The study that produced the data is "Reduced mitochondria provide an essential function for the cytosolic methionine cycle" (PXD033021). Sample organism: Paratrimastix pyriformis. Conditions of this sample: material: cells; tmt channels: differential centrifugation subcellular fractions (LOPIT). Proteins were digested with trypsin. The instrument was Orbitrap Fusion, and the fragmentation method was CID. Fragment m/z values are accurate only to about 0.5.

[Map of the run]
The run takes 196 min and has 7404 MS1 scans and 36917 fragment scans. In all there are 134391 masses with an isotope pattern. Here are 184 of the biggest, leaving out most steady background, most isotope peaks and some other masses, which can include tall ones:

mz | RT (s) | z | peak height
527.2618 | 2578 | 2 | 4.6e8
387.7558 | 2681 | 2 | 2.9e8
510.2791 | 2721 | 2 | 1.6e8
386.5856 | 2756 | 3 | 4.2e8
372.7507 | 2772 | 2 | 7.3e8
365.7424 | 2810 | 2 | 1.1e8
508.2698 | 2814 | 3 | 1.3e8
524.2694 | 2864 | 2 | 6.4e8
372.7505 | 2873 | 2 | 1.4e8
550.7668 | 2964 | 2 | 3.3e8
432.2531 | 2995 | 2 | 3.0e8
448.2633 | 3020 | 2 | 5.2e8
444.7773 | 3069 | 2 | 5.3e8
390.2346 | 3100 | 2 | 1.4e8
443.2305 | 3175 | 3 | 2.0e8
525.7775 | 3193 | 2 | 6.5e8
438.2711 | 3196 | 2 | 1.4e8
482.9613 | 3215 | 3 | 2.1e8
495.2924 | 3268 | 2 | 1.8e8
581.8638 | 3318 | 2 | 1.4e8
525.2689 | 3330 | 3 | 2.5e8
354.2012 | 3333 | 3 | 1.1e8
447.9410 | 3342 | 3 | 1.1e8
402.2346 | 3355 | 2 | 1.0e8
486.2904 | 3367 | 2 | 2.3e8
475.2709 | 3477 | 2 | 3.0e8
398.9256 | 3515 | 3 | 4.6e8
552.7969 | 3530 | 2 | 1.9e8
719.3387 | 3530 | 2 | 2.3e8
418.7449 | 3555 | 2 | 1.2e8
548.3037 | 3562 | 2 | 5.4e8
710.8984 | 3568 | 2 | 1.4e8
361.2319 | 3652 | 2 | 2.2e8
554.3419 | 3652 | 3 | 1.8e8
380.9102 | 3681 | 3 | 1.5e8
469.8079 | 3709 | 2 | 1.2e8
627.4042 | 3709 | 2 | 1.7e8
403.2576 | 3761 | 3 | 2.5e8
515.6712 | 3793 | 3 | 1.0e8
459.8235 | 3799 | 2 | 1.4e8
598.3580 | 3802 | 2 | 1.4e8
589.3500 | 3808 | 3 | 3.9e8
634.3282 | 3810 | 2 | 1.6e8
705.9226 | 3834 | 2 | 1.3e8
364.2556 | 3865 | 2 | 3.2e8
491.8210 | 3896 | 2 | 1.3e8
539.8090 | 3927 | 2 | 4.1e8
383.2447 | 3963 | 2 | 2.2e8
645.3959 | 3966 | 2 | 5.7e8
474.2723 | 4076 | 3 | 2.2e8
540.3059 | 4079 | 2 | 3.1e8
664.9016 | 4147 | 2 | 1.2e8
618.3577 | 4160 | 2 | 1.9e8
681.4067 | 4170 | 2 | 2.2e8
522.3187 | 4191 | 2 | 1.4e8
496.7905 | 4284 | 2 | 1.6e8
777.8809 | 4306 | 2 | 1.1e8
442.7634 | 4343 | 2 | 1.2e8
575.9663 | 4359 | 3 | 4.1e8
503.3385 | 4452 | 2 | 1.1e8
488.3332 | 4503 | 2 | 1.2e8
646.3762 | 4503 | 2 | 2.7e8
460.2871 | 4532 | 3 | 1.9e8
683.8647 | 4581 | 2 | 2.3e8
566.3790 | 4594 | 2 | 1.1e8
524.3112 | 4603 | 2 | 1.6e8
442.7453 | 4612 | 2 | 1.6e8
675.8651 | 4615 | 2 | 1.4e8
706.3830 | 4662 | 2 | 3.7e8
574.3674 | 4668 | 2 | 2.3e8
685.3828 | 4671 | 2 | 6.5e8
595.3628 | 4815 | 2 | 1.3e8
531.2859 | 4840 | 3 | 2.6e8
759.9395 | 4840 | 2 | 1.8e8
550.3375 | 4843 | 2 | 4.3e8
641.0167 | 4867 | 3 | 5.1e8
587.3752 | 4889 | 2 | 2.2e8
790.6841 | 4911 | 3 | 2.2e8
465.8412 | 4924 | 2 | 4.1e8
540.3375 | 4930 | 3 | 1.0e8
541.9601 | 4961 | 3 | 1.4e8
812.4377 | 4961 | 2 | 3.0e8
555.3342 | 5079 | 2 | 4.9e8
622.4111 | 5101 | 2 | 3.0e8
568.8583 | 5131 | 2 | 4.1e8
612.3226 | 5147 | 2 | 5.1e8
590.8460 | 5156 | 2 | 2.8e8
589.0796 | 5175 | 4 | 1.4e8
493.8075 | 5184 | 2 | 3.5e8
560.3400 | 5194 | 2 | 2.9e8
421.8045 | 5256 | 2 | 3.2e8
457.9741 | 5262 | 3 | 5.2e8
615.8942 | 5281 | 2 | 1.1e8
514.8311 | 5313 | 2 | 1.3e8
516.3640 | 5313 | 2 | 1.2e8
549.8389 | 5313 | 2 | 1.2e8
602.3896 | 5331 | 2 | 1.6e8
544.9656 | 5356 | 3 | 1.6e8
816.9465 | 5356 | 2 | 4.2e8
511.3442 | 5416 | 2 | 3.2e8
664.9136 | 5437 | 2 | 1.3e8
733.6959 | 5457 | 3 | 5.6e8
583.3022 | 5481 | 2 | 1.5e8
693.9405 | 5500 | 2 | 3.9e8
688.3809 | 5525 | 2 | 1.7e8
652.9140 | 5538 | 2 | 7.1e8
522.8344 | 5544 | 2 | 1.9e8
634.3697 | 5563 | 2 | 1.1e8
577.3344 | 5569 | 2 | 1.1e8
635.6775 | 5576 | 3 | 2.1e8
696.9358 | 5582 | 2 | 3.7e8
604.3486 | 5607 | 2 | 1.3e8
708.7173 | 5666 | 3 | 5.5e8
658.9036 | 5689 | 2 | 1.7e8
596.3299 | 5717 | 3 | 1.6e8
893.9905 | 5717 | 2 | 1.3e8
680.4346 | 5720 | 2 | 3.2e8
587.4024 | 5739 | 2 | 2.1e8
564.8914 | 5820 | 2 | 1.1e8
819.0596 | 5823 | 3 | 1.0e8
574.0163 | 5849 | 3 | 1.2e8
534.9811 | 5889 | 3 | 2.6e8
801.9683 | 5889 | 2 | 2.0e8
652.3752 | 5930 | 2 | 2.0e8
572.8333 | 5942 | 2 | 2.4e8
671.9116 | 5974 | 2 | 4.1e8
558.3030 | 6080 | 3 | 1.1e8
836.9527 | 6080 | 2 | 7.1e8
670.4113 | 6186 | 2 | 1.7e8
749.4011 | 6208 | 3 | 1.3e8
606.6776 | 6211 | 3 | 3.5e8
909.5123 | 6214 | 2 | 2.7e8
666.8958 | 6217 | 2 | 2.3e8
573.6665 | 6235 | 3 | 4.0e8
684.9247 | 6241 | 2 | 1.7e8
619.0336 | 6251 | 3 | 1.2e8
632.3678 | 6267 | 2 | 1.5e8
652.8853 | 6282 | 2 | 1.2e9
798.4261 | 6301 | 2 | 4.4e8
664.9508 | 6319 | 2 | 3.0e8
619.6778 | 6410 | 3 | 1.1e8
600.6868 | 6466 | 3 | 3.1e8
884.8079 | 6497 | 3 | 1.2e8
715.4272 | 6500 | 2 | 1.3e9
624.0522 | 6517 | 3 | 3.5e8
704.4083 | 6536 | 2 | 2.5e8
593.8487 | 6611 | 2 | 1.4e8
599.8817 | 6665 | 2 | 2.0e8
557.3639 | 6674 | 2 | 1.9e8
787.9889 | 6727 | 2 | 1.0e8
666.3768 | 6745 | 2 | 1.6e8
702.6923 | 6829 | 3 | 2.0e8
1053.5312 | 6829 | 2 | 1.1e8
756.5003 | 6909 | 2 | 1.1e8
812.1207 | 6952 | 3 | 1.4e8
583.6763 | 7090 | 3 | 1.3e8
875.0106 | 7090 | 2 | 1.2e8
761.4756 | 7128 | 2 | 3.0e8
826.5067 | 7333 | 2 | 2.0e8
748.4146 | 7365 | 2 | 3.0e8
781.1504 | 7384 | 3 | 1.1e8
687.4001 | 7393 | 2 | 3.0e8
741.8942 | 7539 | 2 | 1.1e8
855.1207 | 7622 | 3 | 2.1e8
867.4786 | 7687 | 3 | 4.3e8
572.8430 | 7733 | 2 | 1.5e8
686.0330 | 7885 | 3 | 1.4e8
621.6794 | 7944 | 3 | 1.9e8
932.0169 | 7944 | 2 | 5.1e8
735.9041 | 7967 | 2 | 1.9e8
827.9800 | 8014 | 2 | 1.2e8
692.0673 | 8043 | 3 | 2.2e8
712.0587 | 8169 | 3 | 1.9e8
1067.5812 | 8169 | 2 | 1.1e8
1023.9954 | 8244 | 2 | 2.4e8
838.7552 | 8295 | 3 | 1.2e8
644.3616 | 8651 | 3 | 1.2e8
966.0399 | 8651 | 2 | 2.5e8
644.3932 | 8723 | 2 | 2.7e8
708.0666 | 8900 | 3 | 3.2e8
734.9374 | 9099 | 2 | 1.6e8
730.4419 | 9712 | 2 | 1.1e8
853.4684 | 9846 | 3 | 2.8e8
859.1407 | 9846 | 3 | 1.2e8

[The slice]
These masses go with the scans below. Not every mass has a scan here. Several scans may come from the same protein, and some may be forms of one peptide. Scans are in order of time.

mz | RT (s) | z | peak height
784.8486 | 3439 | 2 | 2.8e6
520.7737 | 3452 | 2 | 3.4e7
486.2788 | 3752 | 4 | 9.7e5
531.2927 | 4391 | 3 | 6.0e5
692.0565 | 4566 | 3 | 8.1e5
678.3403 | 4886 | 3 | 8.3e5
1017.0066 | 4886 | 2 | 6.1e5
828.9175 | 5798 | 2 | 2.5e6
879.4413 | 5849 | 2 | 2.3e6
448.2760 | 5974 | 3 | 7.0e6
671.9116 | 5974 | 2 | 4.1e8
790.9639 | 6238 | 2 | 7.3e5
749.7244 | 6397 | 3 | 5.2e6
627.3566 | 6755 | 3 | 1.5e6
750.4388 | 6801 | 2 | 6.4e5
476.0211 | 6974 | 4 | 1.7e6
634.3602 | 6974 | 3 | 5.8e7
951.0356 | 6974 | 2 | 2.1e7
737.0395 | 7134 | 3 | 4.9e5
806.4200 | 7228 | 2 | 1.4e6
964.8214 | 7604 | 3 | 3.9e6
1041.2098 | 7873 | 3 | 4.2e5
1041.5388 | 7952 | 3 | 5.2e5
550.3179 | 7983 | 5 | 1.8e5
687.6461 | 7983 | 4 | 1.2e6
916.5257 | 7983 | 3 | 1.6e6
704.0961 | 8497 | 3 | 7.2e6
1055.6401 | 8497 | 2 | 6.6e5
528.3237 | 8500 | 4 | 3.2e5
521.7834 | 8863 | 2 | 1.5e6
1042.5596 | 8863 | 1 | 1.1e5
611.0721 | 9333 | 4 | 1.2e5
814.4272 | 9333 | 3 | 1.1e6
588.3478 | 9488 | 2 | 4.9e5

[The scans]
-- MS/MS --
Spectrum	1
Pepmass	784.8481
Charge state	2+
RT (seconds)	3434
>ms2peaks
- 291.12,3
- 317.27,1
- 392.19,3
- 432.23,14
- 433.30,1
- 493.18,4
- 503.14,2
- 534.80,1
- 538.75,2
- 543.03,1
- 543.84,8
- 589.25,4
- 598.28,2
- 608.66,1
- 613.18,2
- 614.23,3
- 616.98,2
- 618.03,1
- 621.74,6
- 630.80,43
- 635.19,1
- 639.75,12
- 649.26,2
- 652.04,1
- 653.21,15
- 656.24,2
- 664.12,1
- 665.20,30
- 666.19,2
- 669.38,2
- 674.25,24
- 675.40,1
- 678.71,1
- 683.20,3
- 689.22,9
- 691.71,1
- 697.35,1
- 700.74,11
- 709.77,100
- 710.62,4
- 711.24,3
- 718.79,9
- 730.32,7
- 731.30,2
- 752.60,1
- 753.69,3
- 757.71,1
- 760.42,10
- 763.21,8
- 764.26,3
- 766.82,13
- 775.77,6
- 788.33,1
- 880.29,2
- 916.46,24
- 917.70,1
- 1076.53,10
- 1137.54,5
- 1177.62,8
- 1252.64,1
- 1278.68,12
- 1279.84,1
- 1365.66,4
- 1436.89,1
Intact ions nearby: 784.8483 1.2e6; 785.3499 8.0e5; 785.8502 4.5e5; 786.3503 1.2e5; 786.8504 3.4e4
Top hit: [TMT6plex]-SDPC[Carbamidomethyl]VQC[Carbamidomethyl]TTSAN
Posterior probability: 0.99
Protein: Elongation factor 2 (PAPYR_8680, A0ABQ8UCI6)
Peaks accounted for: y3 291.12 | y4 392.19 | b2 432.23 | b2 13C 433.30 | y5 493.18 | y6 653.21 | b4 689.22 | a5 760.42 | y7-H2O 763.21 | precursor-H2O 2+ 775.77 | y8 880.29 | b6 916.46 | b7 1076.53 | y10 1137.54 | b8 1177.62 | b9 1278.68 | b9 13C 1279.84 | b10 1365.66

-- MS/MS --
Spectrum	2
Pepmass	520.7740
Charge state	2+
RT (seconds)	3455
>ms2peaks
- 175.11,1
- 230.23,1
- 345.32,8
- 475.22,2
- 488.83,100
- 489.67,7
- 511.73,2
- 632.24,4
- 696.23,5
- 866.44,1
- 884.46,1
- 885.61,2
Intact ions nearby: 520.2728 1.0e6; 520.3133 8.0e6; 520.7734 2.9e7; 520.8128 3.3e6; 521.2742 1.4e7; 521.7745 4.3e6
Top hit: [TMT6plex]-FGM[Oxidation]DVAR
Posterior probability: 0.90
Protein: Elongation factor 2 (PAPYR_8680, A0ABQ8UCI6)
Peaks accounted for: y1 175.11 | y3 345.32 | precursor-H2O 2+ 511.73 | b4 696.23 | b6 866.44

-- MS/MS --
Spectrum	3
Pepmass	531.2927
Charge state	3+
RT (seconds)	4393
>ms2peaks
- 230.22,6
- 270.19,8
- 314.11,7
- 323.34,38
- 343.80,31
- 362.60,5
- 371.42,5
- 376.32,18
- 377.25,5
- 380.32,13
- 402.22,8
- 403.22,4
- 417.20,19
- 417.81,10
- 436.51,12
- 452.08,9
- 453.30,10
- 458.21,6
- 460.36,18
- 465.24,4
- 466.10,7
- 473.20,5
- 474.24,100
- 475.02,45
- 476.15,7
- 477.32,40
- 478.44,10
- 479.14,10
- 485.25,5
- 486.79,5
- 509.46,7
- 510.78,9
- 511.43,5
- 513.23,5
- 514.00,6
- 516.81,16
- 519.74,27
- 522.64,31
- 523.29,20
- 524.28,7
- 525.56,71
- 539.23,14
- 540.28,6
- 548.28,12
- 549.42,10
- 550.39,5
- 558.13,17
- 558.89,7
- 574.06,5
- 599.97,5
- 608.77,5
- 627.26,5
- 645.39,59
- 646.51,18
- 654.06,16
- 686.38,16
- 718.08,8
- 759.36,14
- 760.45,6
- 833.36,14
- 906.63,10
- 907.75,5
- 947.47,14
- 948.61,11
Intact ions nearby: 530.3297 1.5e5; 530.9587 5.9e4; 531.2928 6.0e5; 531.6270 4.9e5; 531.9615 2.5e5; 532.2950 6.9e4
Top hit: [TMT6plex]-GDHFFNPATK[TMT6plex]
Posterior probability: 0.99
Protein: Elongation factor 2 (PAPYR_8680, A0ABQ8UCI6)
Peaks accounted for: b3 2+ 270.19 | y4 2+ 323.34 | b4 2+ 343.80 | y1 376.32 | y1 13C 377.25 | y5 2+ 380.32 | b2 402.22 | b5 2+ 417.20 | y2-NH3 460.36 | b6-H2O 2+ 465.24 | b6 2+ 474.24 | y2 477.32 | y2 13C 478.44 | b7 2+ 522.64 | precursor-H2O 3+ 525.56 | b3 539.23 | b3 13C 540.28 | y3 548.28 | b8 2+ 558.13 | b9 2+ 608.77 | y4 645.39 | y4 13C 646.51 | b4 686.38 | y5 759.36 | y5 13C 760.45 | b5 833.36 | y6 906.63 | y6 13C 907.75 | b6 947.47

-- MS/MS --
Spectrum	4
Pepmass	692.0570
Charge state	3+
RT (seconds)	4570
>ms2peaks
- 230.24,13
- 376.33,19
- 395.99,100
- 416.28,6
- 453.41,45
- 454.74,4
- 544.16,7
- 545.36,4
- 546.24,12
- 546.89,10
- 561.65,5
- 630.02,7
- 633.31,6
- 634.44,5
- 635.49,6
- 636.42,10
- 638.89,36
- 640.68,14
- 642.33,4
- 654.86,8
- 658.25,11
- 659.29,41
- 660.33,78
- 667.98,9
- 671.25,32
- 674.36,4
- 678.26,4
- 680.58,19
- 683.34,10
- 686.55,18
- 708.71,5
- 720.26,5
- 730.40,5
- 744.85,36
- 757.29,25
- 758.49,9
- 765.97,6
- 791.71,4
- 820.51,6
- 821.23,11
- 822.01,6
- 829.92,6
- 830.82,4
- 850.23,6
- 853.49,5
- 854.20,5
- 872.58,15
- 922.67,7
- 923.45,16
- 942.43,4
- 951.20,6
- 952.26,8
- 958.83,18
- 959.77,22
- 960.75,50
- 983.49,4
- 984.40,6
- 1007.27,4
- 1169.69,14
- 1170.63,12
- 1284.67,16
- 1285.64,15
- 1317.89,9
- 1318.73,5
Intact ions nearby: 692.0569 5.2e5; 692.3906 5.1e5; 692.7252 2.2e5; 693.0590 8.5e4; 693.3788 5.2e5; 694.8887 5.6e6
Top hit: [TMT6plex]-WQNVPEADDGK[TMT6plex]K[TMT6plex]
Posterior probability: 0.99
Protein: Elongation factor 2 (PAPYR_8680, A0ABQ8UCI6)
Peaks accounted for: y1 376.33 | y3 2+ 395.99 | b1 416.28 | y4 2+ 453.41 | b2 544.16 | y6 2+ 546.24 | b3 658.25 | y8 2+ 659.29 | b10 2+ 671.25 | b4 or y10-H2O 2+ 757.29 | y10 2+ 765.97 | y11-H2O 2+ 821.23 | y11 2+ 829.92 | b11 2+ 850.23 | b6 983.49 | b8 1169.69 | b8 13C 1170.63 | b9 1284.67 | b9 13C 1285.64 | y8 1317.89 | y8 13C 1318.73

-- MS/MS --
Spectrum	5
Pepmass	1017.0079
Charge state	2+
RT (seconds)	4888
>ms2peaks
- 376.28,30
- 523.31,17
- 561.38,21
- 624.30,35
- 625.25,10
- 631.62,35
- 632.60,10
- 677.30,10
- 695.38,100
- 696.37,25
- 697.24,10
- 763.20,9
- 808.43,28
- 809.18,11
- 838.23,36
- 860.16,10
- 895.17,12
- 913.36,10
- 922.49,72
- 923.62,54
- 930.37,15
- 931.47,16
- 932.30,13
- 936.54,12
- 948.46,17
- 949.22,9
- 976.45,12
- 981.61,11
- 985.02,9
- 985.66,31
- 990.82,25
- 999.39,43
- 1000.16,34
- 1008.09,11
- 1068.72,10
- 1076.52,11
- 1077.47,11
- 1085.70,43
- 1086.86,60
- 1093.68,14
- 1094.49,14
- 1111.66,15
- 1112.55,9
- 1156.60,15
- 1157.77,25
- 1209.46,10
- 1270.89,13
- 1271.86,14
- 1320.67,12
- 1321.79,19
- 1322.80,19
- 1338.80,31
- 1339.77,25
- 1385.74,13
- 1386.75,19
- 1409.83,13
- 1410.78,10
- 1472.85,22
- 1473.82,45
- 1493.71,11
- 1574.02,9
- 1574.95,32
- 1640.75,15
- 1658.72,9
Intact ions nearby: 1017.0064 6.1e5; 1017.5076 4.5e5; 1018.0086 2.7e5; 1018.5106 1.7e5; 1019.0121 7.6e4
Top hit: SGTITTSDNAYNIATM[Oxidation]K[TMT6plex]
Posterior probability: 0.99
Protein: Elongation factor 2 (PAPYR_8680, A0ABQ8UCI6)
Peaks accounted for: y1 376.28 | y2 523.31 | b6 561.38 | y3 624.30 | y3 13C 625.25 | y4-H2O 677.30 | y4 695.38 | y4 13C 696.37 | b8 763.20 | y5 808.43 | y13 2+ 838.23 | y6 922.49 | y6 13C 923.62 | b10-H2O 930.37 | b10-NH3 931.47 | b10 948.46 | precursor-H2O 2+ 1008.09 | y7 1085.70 | b11-NH3 1094.49 | b11 1111.66 | b11 13C 1112.55 | y8 1156.60 | y9 1270.89 | b13-H2O 1320.67 | b13 1338.80 | b13 13C 1339.77 | y10 1385.74 | b14 1409.83 | b14 13C 1410.78 | y11 1472.85 | b15-NH3 1493.71 | y12 1574.02 | b16-NH3 1640.75

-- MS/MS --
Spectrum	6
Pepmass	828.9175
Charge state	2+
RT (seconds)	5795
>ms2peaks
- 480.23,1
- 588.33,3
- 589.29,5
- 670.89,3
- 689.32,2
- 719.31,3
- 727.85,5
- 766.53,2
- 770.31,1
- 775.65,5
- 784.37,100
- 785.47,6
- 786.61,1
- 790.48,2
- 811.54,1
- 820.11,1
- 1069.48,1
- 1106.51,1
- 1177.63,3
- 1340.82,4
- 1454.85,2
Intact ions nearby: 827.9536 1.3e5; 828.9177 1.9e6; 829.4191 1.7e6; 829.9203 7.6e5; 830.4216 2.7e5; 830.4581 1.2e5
Top hit: [TMT6plex]-SGTITTSDNAYNIA
Posterior probability: 0.90
Protein: Elongation factor 2 (PAPYR_8680, A0ABQ8UCI6)
Peaks accounted for: y4 480.23 | b4 588.33 | b5 689.32 | b6 790.48 | b9 1106.51 | b10 1177.63 | b12 1454.85

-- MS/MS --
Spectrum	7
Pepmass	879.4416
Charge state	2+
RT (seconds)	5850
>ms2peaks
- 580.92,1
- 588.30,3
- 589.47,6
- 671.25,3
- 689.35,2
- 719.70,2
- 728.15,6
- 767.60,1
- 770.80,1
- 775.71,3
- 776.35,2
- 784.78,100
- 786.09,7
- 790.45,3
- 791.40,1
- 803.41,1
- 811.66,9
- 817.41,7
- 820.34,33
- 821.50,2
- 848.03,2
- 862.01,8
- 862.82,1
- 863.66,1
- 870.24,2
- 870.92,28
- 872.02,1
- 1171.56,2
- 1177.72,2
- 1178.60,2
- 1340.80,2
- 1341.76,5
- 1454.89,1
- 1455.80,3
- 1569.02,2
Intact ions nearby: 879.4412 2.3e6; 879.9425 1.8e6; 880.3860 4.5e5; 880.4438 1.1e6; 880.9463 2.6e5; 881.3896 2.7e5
Relative to scan 6, this peptide measures about 101.05 Da heavier. Recurring here: that scan's b4, b6 and b10.
Top hit: [TMT6plex]-SGTITTSDNAYNIAT
Posterior probability: 0.90
Protein: Elongation factor 2 (PAPYR_8680, A0ABQ8UCI6)
Peaks accounted for: b4 588.30 | b5-H2O 671.25 | b6 790.45 | b6 13C 791.40 | b10 1177.72

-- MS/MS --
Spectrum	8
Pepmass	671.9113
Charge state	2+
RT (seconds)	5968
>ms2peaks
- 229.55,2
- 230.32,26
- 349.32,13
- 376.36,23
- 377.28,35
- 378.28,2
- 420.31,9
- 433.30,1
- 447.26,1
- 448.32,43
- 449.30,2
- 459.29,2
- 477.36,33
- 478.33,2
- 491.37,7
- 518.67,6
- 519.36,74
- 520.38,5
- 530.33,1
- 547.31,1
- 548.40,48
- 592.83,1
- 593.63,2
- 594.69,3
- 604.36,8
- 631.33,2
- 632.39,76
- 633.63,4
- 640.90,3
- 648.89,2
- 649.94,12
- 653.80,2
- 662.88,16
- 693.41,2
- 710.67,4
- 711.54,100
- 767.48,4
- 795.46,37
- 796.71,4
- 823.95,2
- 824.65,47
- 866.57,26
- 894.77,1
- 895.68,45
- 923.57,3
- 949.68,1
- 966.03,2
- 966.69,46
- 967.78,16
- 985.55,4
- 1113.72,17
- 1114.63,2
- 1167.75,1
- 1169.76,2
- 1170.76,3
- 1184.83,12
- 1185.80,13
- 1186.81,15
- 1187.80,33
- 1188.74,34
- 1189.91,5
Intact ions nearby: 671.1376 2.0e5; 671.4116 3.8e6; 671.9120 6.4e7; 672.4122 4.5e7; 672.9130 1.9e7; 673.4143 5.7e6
Top hit: [TMT6plex]-FAAIYATK[TMT6plex]
Posterior probability: 0.99
Protein: Elongation factor 2 (PAPYR_8680, A0ABQ8UCI6)
Peaks accounted for: a1 349.32 | y1 376.36 | b1 377.28 | b1 13C 378.28 | a2 420.31 | b2 448.32 | b2 13C 449.30 | y2 477.36 | y2 13C 478.33 | a3 491.37 | b3 519.36 | b3 13C 520.38 | y3 548.40 | a4 604.36 | b4 632.39 | precursor-H2O 2+ 662.88 | y4-H2O 693.41 | y4 711.54 | a5 767.48 | b5 795.46 | y5 824.65 | b6 866.57 | y6 895.68 | y7 966.69 | y7 13C 967.78

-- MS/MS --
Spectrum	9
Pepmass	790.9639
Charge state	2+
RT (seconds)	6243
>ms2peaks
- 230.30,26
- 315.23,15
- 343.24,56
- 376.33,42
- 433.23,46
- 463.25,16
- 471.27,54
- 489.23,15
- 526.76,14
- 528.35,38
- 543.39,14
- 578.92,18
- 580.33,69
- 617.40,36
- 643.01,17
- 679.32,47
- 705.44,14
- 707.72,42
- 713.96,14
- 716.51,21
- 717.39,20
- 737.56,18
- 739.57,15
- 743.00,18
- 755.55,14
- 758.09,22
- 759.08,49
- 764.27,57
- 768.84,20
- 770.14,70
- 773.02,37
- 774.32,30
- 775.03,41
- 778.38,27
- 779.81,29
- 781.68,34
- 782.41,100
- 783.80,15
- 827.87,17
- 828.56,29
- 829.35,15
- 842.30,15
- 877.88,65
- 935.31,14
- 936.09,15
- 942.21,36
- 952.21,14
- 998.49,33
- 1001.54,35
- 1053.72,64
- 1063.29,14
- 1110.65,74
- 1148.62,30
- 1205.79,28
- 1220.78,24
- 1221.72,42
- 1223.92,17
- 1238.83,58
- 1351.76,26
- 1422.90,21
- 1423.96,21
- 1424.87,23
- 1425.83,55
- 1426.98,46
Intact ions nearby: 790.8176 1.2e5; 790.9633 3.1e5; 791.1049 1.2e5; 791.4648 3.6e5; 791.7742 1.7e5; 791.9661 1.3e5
Top hit: [TMT6plex]-IQGPNYVFGK[TMT6plex]
Posterior probability: 0.99
Protein: Elongation factor 2 (PAPYR_8680, A0ABQ8UCI6)
Peaks accounted for: a1 315.23 | b1 343.24 | y1 376.33 | y2 433.23 | b2 471.27 | b3 528.35 | y3 580.33 | y4 679.32 | precursor-H2O 2+ 782.41 | b7 1001.54 | y7 1053.72 | y8 1110.65 | b8 1148.62 | b9 1205.79 | y9 1238.83

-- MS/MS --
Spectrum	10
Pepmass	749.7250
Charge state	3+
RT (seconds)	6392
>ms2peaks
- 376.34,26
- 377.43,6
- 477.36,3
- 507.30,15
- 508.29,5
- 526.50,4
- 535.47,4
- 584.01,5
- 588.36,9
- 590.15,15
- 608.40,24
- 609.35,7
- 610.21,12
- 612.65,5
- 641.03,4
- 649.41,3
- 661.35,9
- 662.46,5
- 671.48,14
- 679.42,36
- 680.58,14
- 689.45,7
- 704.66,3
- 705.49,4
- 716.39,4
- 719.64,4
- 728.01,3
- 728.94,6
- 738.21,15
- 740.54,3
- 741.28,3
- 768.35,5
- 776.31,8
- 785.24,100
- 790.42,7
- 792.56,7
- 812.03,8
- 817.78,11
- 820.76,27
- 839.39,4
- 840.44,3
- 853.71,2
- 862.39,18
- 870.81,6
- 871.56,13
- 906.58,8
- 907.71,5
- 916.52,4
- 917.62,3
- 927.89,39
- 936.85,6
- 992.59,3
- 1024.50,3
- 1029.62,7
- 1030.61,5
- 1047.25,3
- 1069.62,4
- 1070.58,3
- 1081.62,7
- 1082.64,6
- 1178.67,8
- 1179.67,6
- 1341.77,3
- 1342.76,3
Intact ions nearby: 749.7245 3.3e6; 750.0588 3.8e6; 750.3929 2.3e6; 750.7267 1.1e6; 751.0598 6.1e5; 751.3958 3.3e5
Relative to scan 6, this peptide measures about 590.33 Da heavier. The peaks in common include that scan's b4, b5 and b6.
Top hit: [TMT6plex]-SGTITTSDN[Deamidated]AYNIATMK[TMT6plex]
Posterior probability: 0.95
Protein: Elongation factor 2 (PAPYR_8680, A0ABQ8UCI6)
Peaks accounted for: y1 376.34 | y1 13C 377.43 | y2 507.30 | y2 13C 508.29 | b4 588.36 | b10 2+ 590.15 | y3 608.40 | y3 13C 609.35 | y4-H2O or a5 661.35 | b5-H2O or b11 2+ 671.48 | y4 679.42 | y4 13C 680.58 | b5 689.45 | b13 2+ 785.24 | b6 790.42 | y5 792.56 | b14 2+ 820.76 | y6 906.58 | y6 13C 907.71 | b16-H2O 2+ 927.89 | b8 992.59 | y7 1069.62 | y7 13C 1070.58 | b10 1178.67 | b10 13C 1179.67 | b11 1341.77 | b11 13C 1342.76

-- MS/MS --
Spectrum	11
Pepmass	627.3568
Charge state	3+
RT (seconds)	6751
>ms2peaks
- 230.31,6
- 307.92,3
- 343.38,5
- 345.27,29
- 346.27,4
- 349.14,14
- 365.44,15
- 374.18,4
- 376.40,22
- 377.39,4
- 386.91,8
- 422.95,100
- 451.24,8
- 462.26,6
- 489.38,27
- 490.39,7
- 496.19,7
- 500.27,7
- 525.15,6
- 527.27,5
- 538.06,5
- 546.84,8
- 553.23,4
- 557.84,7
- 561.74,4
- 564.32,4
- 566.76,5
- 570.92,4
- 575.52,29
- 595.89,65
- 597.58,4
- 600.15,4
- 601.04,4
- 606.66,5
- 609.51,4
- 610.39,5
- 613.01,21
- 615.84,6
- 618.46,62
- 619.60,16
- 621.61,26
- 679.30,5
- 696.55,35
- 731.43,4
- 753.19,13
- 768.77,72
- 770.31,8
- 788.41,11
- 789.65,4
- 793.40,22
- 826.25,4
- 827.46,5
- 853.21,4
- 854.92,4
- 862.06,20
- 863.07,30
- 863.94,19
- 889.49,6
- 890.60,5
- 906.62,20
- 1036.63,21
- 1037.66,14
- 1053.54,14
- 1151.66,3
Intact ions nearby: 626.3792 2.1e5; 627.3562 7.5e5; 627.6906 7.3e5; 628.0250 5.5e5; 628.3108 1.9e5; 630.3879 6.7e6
Top hit: [TMT6plex]-DLRDDFTGIELK[TMT6plex]
Posterior probability: 0.99
Protein: Elongation factor 2 (PAPYR_8680, A0ABQ8UCI6)
Peaks accounted for: b3 2+ 307.92 | b1 345.27 | b4 2+ 365.44 | y1 376.40 | y1 13C 377.39 | b5 2+ 422.95 | y2 489.38 | y2 13C 490.39 | b7 2+ 546.84 | b8 2+ 575.52 | y3 618.46 | y3 13C 619.60 | precursor-H2O 3+ 621.61 | b10 2+ 696.55 | y4 731.43 | b11 2+ 753.19 | y11 2+ 768.77 | y5 788.41 | b5-NH3 827.46 | y6 889.49 | y7 1036.63 | y7 13C 1037.66 | y8 1151.66

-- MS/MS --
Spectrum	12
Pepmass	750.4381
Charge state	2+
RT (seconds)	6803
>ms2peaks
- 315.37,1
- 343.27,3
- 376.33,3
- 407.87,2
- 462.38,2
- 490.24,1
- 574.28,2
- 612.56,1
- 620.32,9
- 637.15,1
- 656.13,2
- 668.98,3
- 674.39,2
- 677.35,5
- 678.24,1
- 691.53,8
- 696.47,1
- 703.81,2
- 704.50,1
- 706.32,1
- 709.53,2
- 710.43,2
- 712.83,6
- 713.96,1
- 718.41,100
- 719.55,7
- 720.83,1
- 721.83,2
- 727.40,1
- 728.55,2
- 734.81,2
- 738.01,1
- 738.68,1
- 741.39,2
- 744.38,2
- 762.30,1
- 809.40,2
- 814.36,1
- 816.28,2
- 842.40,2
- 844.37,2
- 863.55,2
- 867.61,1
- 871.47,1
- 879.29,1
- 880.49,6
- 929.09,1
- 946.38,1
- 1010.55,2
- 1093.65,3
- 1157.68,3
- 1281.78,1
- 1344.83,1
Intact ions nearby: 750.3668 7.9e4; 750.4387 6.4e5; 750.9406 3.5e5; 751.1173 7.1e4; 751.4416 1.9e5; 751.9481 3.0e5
Top hit: [TMT6plex]-IFM[Oxidation]TAAPFK[TMT6plex]
Posterior probability: 0.99
Protein: Elongation factor 2 (PAPYR_8680, A0ABQ8UCI6)
Peaks accounted for: b1 343.27 | y1 376.33 | a2 462.38 | y3 620.32 | y4 691.53 | a4 710.43 | precursor-H2O 2+ 741.39 | y5-H2O 744.38 | b5 809.40 | b6 880.49 | y7 1010.55 | y8 1157.68

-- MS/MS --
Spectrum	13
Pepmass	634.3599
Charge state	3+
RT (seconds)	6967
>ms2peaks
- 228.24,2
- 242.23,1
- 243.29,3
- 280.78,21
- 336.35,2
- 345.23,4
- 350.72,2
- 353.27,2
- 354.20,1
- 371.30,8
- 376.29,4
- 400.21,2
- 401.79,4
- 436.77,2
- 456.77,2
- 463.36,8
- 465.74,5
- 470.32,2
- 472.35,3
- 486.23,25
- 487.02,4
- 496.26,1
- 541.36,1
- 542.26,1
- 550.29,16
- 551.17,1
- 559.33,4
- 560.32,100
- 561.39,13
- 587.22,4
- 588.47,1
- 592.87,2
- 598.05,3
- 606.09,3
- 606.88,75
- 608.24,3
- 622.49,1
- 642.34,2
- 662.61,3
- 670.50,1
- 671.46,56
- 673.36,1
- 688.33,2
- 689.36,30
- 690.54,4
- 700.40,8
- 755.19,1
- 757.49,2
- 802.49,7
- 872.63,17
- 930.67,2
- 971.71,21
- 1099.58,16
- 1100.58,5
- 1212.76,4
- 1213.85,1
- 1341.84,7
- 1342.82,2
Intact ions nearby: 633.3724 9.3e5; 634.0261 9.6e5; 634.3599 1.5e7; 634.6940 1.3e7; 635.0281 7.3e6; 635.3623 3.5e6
Top hit: [TMT6plex]-DELLGDVQIEPSK[TMT6plex]
Posterior probability: 0.99
Protein: Elongation factor 2 (PAPYR_8680, A0ABQ8UCI6)
Peaks accounted for: y3 2+ 280.78 | b1 345.23 | y1 376.29 | y5 2+ 401.79 | b6 2+ 436.77 | y2 463.36 | y6 2+ 465.74 | b7 2+ 486.23 | b8 2+ 550.29 | a3 559.33 | y3 560.32 | y3 13C 561.39 | b3 587.22 | b9-H2O 2+ 598.05 | b9 2+ 606.88 | b10-H2O 2+ 662.61 | b10 2+ 671.46 | y4 689.36 | y4 13C 690.54 | b4 700.40 | y5 802.49 | b6 872.63 | b7 971.71 | b8 1099.58 | b8 13C 1100.58 | b9 1212.76 | b9 13C 1213.85 | b10 1341.84 | b10 13C 1342.82

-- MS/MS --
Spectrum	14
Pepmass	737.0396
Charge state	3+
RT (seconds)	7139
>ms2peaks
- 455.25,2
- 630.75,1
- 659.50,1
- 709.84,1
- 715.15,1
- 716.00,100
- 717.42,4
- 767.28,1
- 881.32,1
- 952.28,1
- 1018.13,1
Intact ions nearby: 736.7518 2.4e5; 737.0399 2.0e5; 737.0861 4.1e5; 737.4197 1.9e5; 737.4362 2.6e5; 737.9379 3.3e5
Top hit: [TMT6plex]-VAN[Deamidated]LYTGPLDDEC[Carbamidomethyl]ATAIR
Posterior probability: 0.55
Protein: Elongation factor 2 (PAPYR_8680, A0ABQ8UCI6), if the peptide is right
Peaks accounted for: no ion series assigned

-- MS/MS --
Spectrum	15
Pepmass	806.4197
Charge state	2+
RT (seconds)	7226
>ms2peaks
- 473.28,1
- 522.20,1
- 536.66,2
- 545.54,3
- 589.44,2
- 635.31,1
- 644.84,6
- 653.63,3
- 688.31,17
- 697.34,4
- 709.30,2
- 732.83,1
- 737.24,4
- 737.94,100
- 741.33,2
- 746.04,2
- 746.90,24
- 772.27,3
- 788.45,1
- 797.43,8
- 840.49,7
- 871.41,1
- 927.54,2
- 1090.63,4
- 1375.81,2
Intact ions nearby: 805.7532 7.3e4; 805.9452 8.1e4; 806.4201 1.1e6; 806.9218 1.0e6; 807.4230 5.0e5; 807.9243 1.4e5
Top hit: [TMT6plex]-ISDPVVSYSESVT
Posterior probability: 0.90
Protein: Elongation factor 2 (PAPYR_8680, A0ABQ8UCI6)
Peaks accounted for: y5 522.20 | b5 741.33 | b12 2+ 746.90 | y7 772.27 | precursor-H2O 2+ 797.43 | b6 840.49 | y8 871.41 | b7 927.54 | b8 1090.63 | b11-H2O 1375.81

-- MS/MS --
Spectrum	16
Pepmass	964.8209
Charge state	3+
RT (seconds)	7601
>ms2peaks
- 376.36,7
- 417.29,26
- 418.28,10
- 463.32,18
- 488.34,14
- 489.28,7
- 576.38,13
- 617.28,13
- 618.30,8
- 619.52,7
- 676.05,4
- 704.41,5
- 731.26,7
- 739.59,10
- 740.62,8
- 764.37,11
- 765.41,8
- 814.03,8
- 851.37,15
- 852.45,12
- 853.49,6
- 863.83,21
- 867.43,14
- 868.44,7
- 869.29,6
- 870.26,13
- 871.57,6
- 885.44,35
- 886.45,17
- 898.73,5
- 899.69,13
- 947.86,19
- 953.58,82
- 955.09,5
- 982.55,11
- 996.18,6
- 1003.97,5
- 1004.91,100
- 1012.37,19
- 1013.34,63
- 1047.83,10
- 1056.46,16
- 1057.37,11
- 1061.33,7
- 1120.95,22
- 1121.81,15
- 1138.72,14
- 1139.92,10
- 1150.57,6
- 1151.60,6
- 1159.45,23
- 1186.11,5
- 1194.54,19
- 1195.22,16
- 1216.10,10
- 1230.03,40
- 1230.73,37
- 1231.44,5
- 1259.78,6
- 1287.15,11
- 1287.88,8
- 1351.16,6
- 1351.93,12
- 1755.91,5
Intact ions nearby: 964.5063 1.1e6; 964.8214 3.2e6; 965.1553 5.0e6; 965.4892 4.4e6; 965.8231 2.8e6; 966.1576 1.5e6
Top hit: TTEPVEDIPC[Carbamidomethyl]GNTAGLVGVDQYISK[TMT6plex]
Posterior probability: 0.99
Protein: Elongation factor 2 (PAPYR_8680, A0ABQ8UCI6)
Peaks accounted for: y1 376.36 | y2 463.32 | y3 576.38 | y10 2+ 676.05 | y11 2+ 704.41 | y4 739.59 | y5 or b8-H2O 867.43 | b8 885.44 | b8 13C 886.45 | y6 982.55 | y17 2+ 1004.91 | b20 2+ 1013.34 | y18 2+ 1061.33 | y8 1138.72 | y8 13C 1139.92 | b22 2+ 1159.45

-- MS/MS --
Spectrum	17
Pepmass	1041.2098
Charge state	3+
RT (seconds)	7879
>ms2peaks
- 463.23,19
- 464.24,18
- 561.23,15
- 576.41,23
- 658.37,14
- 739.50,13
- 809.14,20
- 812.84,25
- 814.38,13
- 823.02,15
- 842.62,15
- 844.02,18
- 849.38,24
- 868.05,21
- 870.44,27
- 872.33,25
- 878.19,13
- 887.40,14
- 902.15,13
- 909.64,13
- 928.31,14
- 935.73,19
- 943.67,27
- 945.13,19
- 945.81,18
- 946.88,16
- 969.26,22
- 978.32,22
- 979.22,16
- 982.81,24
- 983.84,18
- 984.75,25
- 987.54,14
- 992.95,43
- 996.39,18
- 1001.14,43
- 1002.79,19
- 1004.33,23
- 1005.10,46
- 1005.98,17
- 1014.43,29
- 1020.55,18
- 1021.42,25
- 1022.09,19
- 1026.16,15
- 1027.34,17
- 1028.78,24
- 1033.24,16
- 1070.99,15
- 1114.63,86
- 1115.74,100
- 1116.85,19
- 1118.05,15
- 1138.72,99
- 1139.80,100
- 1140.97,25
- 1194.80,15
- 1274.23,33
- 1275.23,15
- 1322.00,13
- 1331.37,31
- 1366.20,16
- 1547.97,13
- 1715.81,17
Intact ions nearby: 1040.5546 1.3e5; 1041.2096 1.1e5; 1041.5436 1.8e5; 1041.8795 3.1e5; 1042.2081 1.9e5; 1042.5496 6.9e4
Relative to scan 16, the neutral mass is about 229.17 Da heavier. Shared peaks include that scan's y2, y3, y4, y6 and y8. Shifted by that mass: that scan's b8 to 1114.63.
Top hit: [TMT6plex]-TTEPVEDIPC[Carbamidomethyl]GNTAGLVGVDQYISK[TMT6plex]
Posterior probability: 0.90
Protein: Elongation factor 2 (PAPYR_8680, A0ABQ8UCI6)
Peaks accounted for: y2 463.23 | b3 561.23 | y3 576.41 | b4 658.37 | y4 739.50 | y6 982.81 | y6 13C 983.84 | b17 2+ 992.95 | b18 2+ 1021.42 | b19 2+ 1070.99 | b8 1114.63 | y8 1138.72

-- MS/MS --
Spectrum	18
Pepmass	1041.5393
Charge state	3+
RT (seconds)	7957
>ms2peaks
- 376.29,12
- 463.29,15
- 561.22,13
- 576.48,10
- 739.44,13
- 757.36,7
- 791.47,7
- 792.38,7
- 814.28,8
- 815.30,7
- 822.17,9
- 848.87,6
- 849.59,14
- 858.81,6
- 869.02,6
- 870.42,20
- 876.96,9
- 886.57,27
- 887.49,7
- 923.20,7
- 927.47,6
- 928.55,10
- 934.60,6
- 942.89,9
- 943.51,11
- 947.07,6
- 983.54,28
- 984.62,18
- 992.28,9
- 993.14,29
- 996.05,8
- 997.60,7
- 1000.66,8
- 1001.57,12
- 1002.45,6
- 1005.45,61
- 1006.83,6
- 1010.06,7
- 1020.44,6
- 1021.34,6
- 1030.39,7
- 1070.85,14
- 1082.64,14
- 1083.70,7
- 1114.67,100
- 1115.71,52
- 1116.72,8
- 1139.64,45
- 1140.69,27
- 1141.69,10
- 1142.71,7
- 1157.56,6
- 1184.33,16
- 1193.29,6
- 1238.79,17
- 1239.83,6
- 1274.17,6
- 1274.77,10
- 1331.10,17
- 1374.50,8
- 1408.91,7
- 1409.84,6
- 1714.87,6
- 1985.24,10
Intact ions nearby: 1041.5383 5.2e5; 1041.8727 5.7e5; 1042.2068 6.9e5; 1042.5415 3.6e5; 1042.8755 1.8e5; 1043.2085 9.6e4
Against scan 17, this peptide measures about 0.99 Da heavier. Shared peaks include scan 17's b3, b8, b19 2+, y2, y3 and y4.
Top hit: [TMT6plex]-TTEPVEDIPC[Carbamidomethyl]GNTAGLVGVDQ[Deamidated]YISK[TMT6plex]
Posterior probability: 0.95
Protein: Elongation factor 2 (PAPYR_8680, A0ABQ8UCI6)
Peaks accounted for: y1 376.29 | y2 463.29 | b3 561.22 | y3 576.48 | y4 739.44 | b5 757.36 | b13 2+ 822.17 | b14-H2O 2+ 848.87 | y15 2+ 876.96 | b6 or b15 2+ 886.57 | b16 2+ 942.89 | y6 983.54 | y6 13C 984.62 | b17 2+ 992.28 | y17-H2O 2+ 996.05 | b7 1001.57 | b7 13C 1002.45 | y17 2+ 1005.45 | b19 2+ 1070.85 | y7 1082.64 | y7 13C 1083.70 | b8 1114.67 | b8 13C 1115.71 | y8 1139.64 | y8 13C 1140.69 | y9 1238.79 | y9 13C 1239.83 | b22 2+ 1274.17 | b23 2+ 1331.10 | b24 2+ 1374.50 | y11 1408.91 | y11 13C 1409.84 | b14 1714.87

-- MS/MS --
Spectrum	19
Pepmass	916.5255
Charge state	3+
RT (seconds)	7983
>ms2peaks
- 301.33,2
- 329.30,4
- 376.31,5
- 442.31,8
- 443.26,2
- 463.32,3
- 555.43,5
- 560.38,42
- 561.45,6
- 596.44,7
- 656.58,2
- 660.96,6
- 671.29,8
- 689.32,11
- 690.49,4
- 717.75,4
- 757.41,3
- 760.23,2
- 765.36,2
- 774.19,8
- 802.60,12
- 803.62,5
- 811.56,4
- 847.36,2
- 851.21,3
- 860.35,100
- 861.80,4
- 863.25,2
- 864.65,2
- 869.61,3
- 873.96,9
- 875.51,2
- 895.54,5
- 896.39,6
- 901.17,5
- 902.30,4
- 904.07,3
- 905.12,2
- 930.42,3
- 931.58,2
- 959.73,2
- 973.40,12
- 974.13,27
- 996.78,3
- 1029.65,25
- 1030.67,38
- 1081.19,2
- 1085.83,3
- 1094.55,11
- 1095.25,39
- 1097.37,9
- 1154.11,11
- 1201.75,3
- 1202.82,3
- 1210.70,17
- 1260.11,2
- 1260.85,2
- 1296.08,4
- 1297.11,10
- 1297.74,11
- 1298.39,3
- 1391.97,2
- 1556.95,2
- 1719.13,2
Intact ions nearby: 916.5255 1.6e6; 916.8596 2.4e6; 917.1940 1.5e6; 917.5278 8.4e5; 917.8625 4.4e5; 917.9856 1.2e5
Relative to scan 13, the neutral mass is about 846.50 Da heavier. The peaks in common include scan 13's y1, y2, y3 and y4. Shifted by that mass, divided by the ion's charge: that scan's b6 2+ to 860.35 (b13 2+ here), b8 2+ to 973.40 (b15 2+ here), b10 2+ to 1094.55 (b17 2+ here).
Top hit: [TMT6plex]-VLITTYRDELLGDVQIEPSK[TMT6plex]
Posterior probability: 0.99
Protein: Elongation factor 2 (PAPYR_8680, A0ABQ8UCI6)
Peaks accounted for: a1 301.33 | b1 329.30 | y1 376.31 | b2 442.31 | b2 13C 443.26 | y2 463.32 | b3 555.43 | y3 560.38 | y3 13C 561.45 | b8 2+ 596.44 | b4 656.58 | b9 2+ 660.96 | y4 689.32 | y4 13C 690.49 | b5 757.41 | b11 2+ 774.19 | y5 or b12 2+ 802.60 | b13 2+ 860.35 | y6 930.42 | y6 13C 931.58 | b15 2+ 973.40 | y7 1029.65 | b17 2+ 1094.55 | y17 2+ 1097.37 | y18 2+ 1154.11 | y9 1201.75 | y10-NH3 1297.74 | y12 1556.95

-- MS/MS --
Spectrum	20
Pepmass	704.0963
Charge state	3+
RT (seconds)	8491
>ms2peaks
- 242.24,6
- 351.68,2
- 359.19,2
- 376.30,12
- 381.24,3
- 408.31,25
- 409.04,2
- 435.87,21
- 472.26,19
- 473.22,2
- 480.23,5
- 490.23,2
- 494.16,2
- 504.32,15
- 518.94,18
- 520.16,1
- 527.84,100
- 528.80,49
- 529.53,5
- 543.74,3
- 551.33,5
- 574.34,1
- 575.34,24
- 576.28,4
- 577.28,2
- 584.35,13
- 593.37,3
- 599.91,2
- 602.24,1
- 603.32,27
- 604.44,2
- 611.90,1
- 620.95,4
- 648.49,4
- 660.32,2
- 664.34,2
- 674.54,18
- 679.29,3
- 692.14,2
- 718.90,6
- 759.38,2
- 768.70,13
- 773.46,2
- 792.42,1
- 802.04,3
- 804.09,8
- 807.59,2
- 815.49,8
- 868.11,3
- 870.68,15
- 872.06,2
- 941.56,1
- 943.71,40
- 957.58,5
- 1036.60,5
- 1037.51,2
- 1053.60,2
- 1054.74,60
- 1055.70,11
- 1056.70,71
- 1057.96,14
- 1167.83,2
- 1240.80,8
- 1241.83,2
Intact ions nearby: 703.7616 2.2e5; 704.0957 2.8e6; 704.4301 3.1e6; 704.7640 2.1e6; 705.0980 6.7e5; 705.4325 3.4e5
Top hit: [TMT6plex]-EMIVLQLPSPVVAQK[TMT6plex]
Posterior probability: 0.99
Protein: Elongation factor 2 (PAPYR_8680, A0ABQ8UCI6)
Peaks accounted for: y1 376.30 | b5 2+ 408.31 | y6 2+ 435.87 | b2-H2O 472.26 | b2-H2O 13C 473.22 | b2 490.23 | y2 504.32 | y8-H2O 2+ 518.94 | y8 2+ 527.84 | y3 or a3 575.34 | y9 2+ 584.35 | b3 603.32 | b3 13C 604.44 | b9 2+ 620.95 | y10 2+ 648.49 | y4 674.54 | b11 2+ 718.90 | b12 2+ 768.70 | y13-H2O 2+ 802.04 | b13 2+ 804.09 | b5 815.49 | y6 870.68 | b6 943.71 | y7 957.58 | y8 1054.74 | y8 13C 1055.70 | b7 1056.70 | y9 1167.83 | b9 1240.80 | b9 13C 1241.83

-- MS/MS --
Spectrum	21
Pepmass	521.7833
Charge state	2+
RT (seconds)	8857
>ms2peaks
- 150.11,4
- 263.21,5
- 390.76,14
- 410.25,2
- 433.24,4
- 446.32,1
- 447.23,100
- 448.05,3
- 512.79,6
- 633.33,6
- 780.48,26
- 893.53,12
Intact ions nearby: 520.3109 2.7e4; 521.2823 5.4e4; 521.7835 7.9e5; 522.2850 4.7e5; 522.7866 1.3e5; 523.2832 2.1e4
Top hit: [TMT6plex]-GFAQFIM
Posterior probability: 0.99
Protein: Elongation factor 2 (PAPYR_8680, A0ABQ8UCI6)
Peaks accounted for: y1 150.11 | y2 263.21 | y3 410.25 | precursor-H2O 2+ 512.79 | b4 633.33 | b5 780.48 | b6 893.53

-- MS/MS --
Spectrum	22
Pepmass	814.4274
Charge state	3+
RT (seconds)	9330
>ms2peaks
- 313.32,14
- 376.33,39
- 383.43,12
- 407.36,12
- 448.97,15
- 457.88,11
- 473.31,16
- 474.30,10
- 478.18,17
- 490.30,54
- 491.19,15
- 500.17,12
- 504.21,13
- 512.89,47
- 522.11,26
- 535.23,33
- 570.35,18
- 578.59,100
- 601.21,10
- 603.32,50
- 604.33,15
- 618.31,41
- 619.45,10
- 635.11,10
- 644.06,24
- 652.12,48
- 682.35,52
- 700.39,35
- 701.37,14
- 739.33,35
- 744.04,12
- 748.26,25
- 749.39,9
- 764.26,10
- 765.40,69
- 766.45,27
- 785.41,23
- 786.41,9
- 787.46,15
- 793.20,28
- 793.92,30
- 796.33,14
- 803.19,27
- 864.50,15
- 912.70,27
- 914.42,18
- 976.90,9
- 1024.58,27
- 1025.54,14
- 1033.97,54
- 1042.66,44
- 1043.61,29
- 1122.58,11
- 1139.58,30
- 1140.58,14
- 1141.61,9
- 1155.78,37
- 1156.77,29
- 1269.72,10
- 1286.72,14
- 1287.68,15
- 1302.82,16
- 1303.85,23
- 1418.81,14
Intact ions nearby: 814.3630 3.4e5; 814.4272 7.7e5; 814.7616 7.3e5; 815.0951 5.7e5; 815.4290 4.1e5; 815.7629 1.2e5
Top hit: [TMT6plex]-IMEPITQIFDC[Carbamidomethyl]VM[Oxidation]QNK[TMT6plex]
Posterior probability: 0.99
Protein: Elongation factor 2 (PAPYR_8680, A0ABQ8UCI6)
Peaks accounted for: y1 376.33 | y4 2+ 383.43 | y2-NH3 473.31 | y2 490.30 | y2 13C 491.19 | y6 2+ 512.89 | y7 2+ 570.35 | b8 2+ 578.59 | b3 603.32 | b3 13C 604.33 | y3 618.31 | y3 13C 619.45 | y8 2+ 644.06 | b9 2+ 652.12 | b4-H2O 682.35 | b4 or y9 2+ 700.39 | y10 2+ 764.26 | y4 765.40 | y4 13C 766.45 | y5 864.50 | b13 2+ 912.70 | b6 914.42 | y6 1024.58 | b15 2+ 1033.97 | b7 1042.66 | b7 13C 1043.61 | y7 1139.58 | y7 13C 1140.58 | b8 1155.78 | b8 13C 1156.77 | y8 1286.72 | b9 1302.82

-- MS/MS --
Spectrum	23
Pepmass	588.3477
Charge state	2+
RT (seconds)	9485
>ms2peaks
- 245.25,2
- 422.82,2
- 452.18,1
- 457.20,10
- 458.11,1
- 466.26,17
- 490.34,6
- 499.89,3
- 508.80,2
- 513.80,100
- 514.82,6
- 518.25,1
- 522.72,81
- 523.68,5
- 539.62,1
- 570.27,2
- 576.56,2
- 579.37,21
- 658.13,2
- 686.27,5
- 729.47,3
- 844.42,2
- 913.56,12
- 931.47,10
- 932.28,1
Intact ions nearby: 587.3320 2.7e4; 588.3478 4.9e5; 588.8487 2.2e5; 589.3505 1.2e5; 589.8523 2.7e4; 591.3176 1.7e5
Top hit: [TMT6plex]-FIPAADSLL
Posterior probability: 0.99
Protein: Elongation factor 2 (PAPYR_8680, A0ABQ8UCI6)
Peaks accounted for: y2 245.25 | b2 490.34 | precursor-H2O 2+ 579.37 | y7 686.27 | b5 729.47 | b6 844.42 | b7-H2O 913.56 | b7 931.47 | b7 13C 932.28

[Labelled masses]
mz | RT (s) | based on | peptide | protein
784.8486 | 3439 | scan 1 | [TMT6plex]-SDPC[Carbamidomethyl]VQC[Carbamidomethyl]TTSAN | Elongation factor 2 (A0ABQ8UCI6)
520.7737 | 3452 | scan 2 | [TMT6plex]-FGM[Oxidation]DVAR | Elongation factor 2 (A0ABQ8UCI6)
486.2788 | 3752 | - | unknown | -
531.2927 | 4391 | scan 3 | [TMT6plex]-GDHFFNPATK[TMT6plex] | Elongation factor 2 (A0ABQ8UCI6)
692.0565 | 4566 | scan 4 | [TMT6plex]-WQNVPEADDGK[TMT6plex]K[TMT6plex] | Elongation factor 2 (A0ABQ8UCI6)
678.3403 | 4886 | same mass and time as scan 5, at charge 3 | SGTITTSDNAYNIATM[Oxidation]K[TMT6plex] | Elongation factor 2 (A0ABQ8UCI6)
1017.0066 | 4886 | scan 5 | SGTITTSDNAYNIATM[Oxidation]K[TMT6plex] | Elongation factor 2 (A0ABQ8UCI6)
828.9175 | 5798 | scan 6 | [TMT6plex]-SGTITTSDNAYNIA | Elongation factor 2 (A0ABQ8UCI6)
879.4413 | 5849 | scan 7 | [TMT6plex]-SGTITTSDNAYNIAT | Elongation factor 2 (A0ABQ8UCI6)
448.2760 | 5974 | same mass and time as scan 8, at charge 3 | [TMT6plex]-FAAIYATK[TMT6plex] | Elongation factor 2 (A0ABQ8UCI6)
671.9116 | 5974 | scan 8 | [TMT6plex]-FAAIYATK[TMT6plex] | Elongation factor 2 (A0ABQ8UCI6)
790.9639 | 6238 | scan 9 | [TMT6plex]-IQGPNYVFGK[TMT6plex] | Elongation factor 2 (A0ABQ8UCI6)
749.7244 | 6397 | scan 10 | [TMT6plex]-SGTITTSDN[Deamidated]AYNIATMK[TMT6plex] | Elongation factor 2 (A0ABQ8UCI6)
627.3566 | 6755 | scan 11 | [TMT6plex]-DLRDDFTGIELK[TMT6plex] | Elongation factor 2 (A0ABQ8UCI6)
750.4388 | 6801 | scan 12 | [TMT6plex]-IFM[Oxidation]TAAPFK[TMT6plex] | Elongation factor 2 (A0ABQ8UCI6)
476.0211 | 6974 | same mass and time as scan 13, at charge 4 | [TMT6plex]-DELLGDVQIEPSK[TMT6plex] | Elongation factor 2 (A0ABQ8UCI6)
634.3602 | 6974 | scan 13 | [TMT6plex]-DELLGDVQIEPSK[TMT6plex] | Elongation factor 2 (A0ABQ8UCI6)
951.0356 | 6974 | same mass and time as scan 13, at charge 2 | [TMT6plex]-DELLGDVQIEPSK[TMT6plex] | Elongation factor 2 (A0ABQ8UCI6)
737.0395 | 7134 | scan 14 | [TMT6plex]-VAN[Deamidated]LYTGPLDDEC[Carbamidomethyl]ATAIR (uncertain) | Elongation factor 2 (A0ABQ8UCI6), if the peptide is right
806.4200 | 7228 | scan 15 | [TMT6plex]-ISDPVVSYSESVT | Elongation factor 2 (A0ABQ8UCI6)
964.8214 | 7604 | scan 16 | TTEPVEDIPC[Carbamidomethyl]GNTAGLVGVDQYISK[TMT6plex] | Elongation factor 2 (A0ABQ8UCI6)
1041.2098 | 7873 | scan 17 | [TMT6plex]-TTEPVEDIPC[Carbamidomethyl]GNTAGLVGVDQYISK[TMT6plex] | Elongation factor 2 (A0ABQ8UCI6)
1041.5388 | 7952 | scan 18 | [TMT6plex]-TTEPVEDIPC[Carbamidomethyl]GNTAGLVGVDQ[Deamidated]YISK[TMT6plex] | Elongation factor 2 (A0ABQ8UCI6)
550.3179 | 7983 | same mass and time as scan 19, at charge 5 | [TMT6plex]-VLITTYRDELLGDVQIEPSK[TMT6plex] | Elongation factor 2 (A0ABQ8UCI6)
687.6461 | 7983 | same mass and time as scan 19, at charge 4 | [TMT6plex]-VLITTYRDELLGDVQIEPSK[TMT6plex] | Elongation factor 2 (A0ABQ8UCI6)
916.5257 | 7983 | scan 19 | [TMT6plex]-VLITTYRDELLGDVQIEPSK[TMT6plex] | Elongation factor 2 (A0ABQ8UCI6)
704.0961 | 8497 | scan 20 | [TMT6plex]-EMIVLQLPSPVVAQK[TMT6plex] | Elongation factor 2 (A0ABQ8UCI6)
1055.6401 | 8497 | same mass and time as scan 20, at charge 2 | [TMT6plex]-EMIVLQLPSPVVAQK[TMT6plex] | Elongation factor 2 (A0ABQ8UCI6)
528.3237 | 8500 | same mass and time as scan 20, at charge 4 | [TMT6plex]-EMIVLQLPSPVVAQK[TMT6plex] | Elongation factor 2 (A0ABQ8UCI6)
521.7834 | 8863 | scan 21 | [TMT6plex]-GFAQFIM | Elongation factor 2 (A0ABQ8UCI6)
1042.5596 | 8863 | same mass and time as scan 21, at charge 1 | [TMT6plex]-GFAQFIM | Elongation factor 2 (A0ABQ8UCI6)
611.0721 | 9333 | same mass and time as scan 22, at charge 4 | [TMT6plex]-IMEPITQIFDC[Carbamidomethyl]VM[Oxidation]QNK[TMT6plex] | Elongation factor 2 (A0ABQ8UCI6)
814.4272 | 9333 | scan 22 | [TMT6plex]-IMEPITQIFDC[Carbamidomethyl]VM[Oxidation]QNK[TMT6plex] | Elongation factor 2 (A0ABQ8UCI6)
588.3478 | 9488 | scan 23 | [TMT6plex]-FIPAADSLL | Elongation factor 2 (A0ABQ8UCI6)

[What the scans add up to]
- Scans 1, 2, 3, 4, 5, 6, 7, 8, 9, 10, 11, 12, 13, 15, 16, 17, 18, 19, 20, 21, 22 and 23: 19 peptides of Elongation factor 2 (PAPYR_8680, A0ABQ8UCI6). These scans cover residues 248-267, 286-300, 307-316, 318-329, 333-353, 388-411, 473-482, 501-542, 574-585, 604-628 and 646-654 of its 902 residues. Scan 14 may belong here too.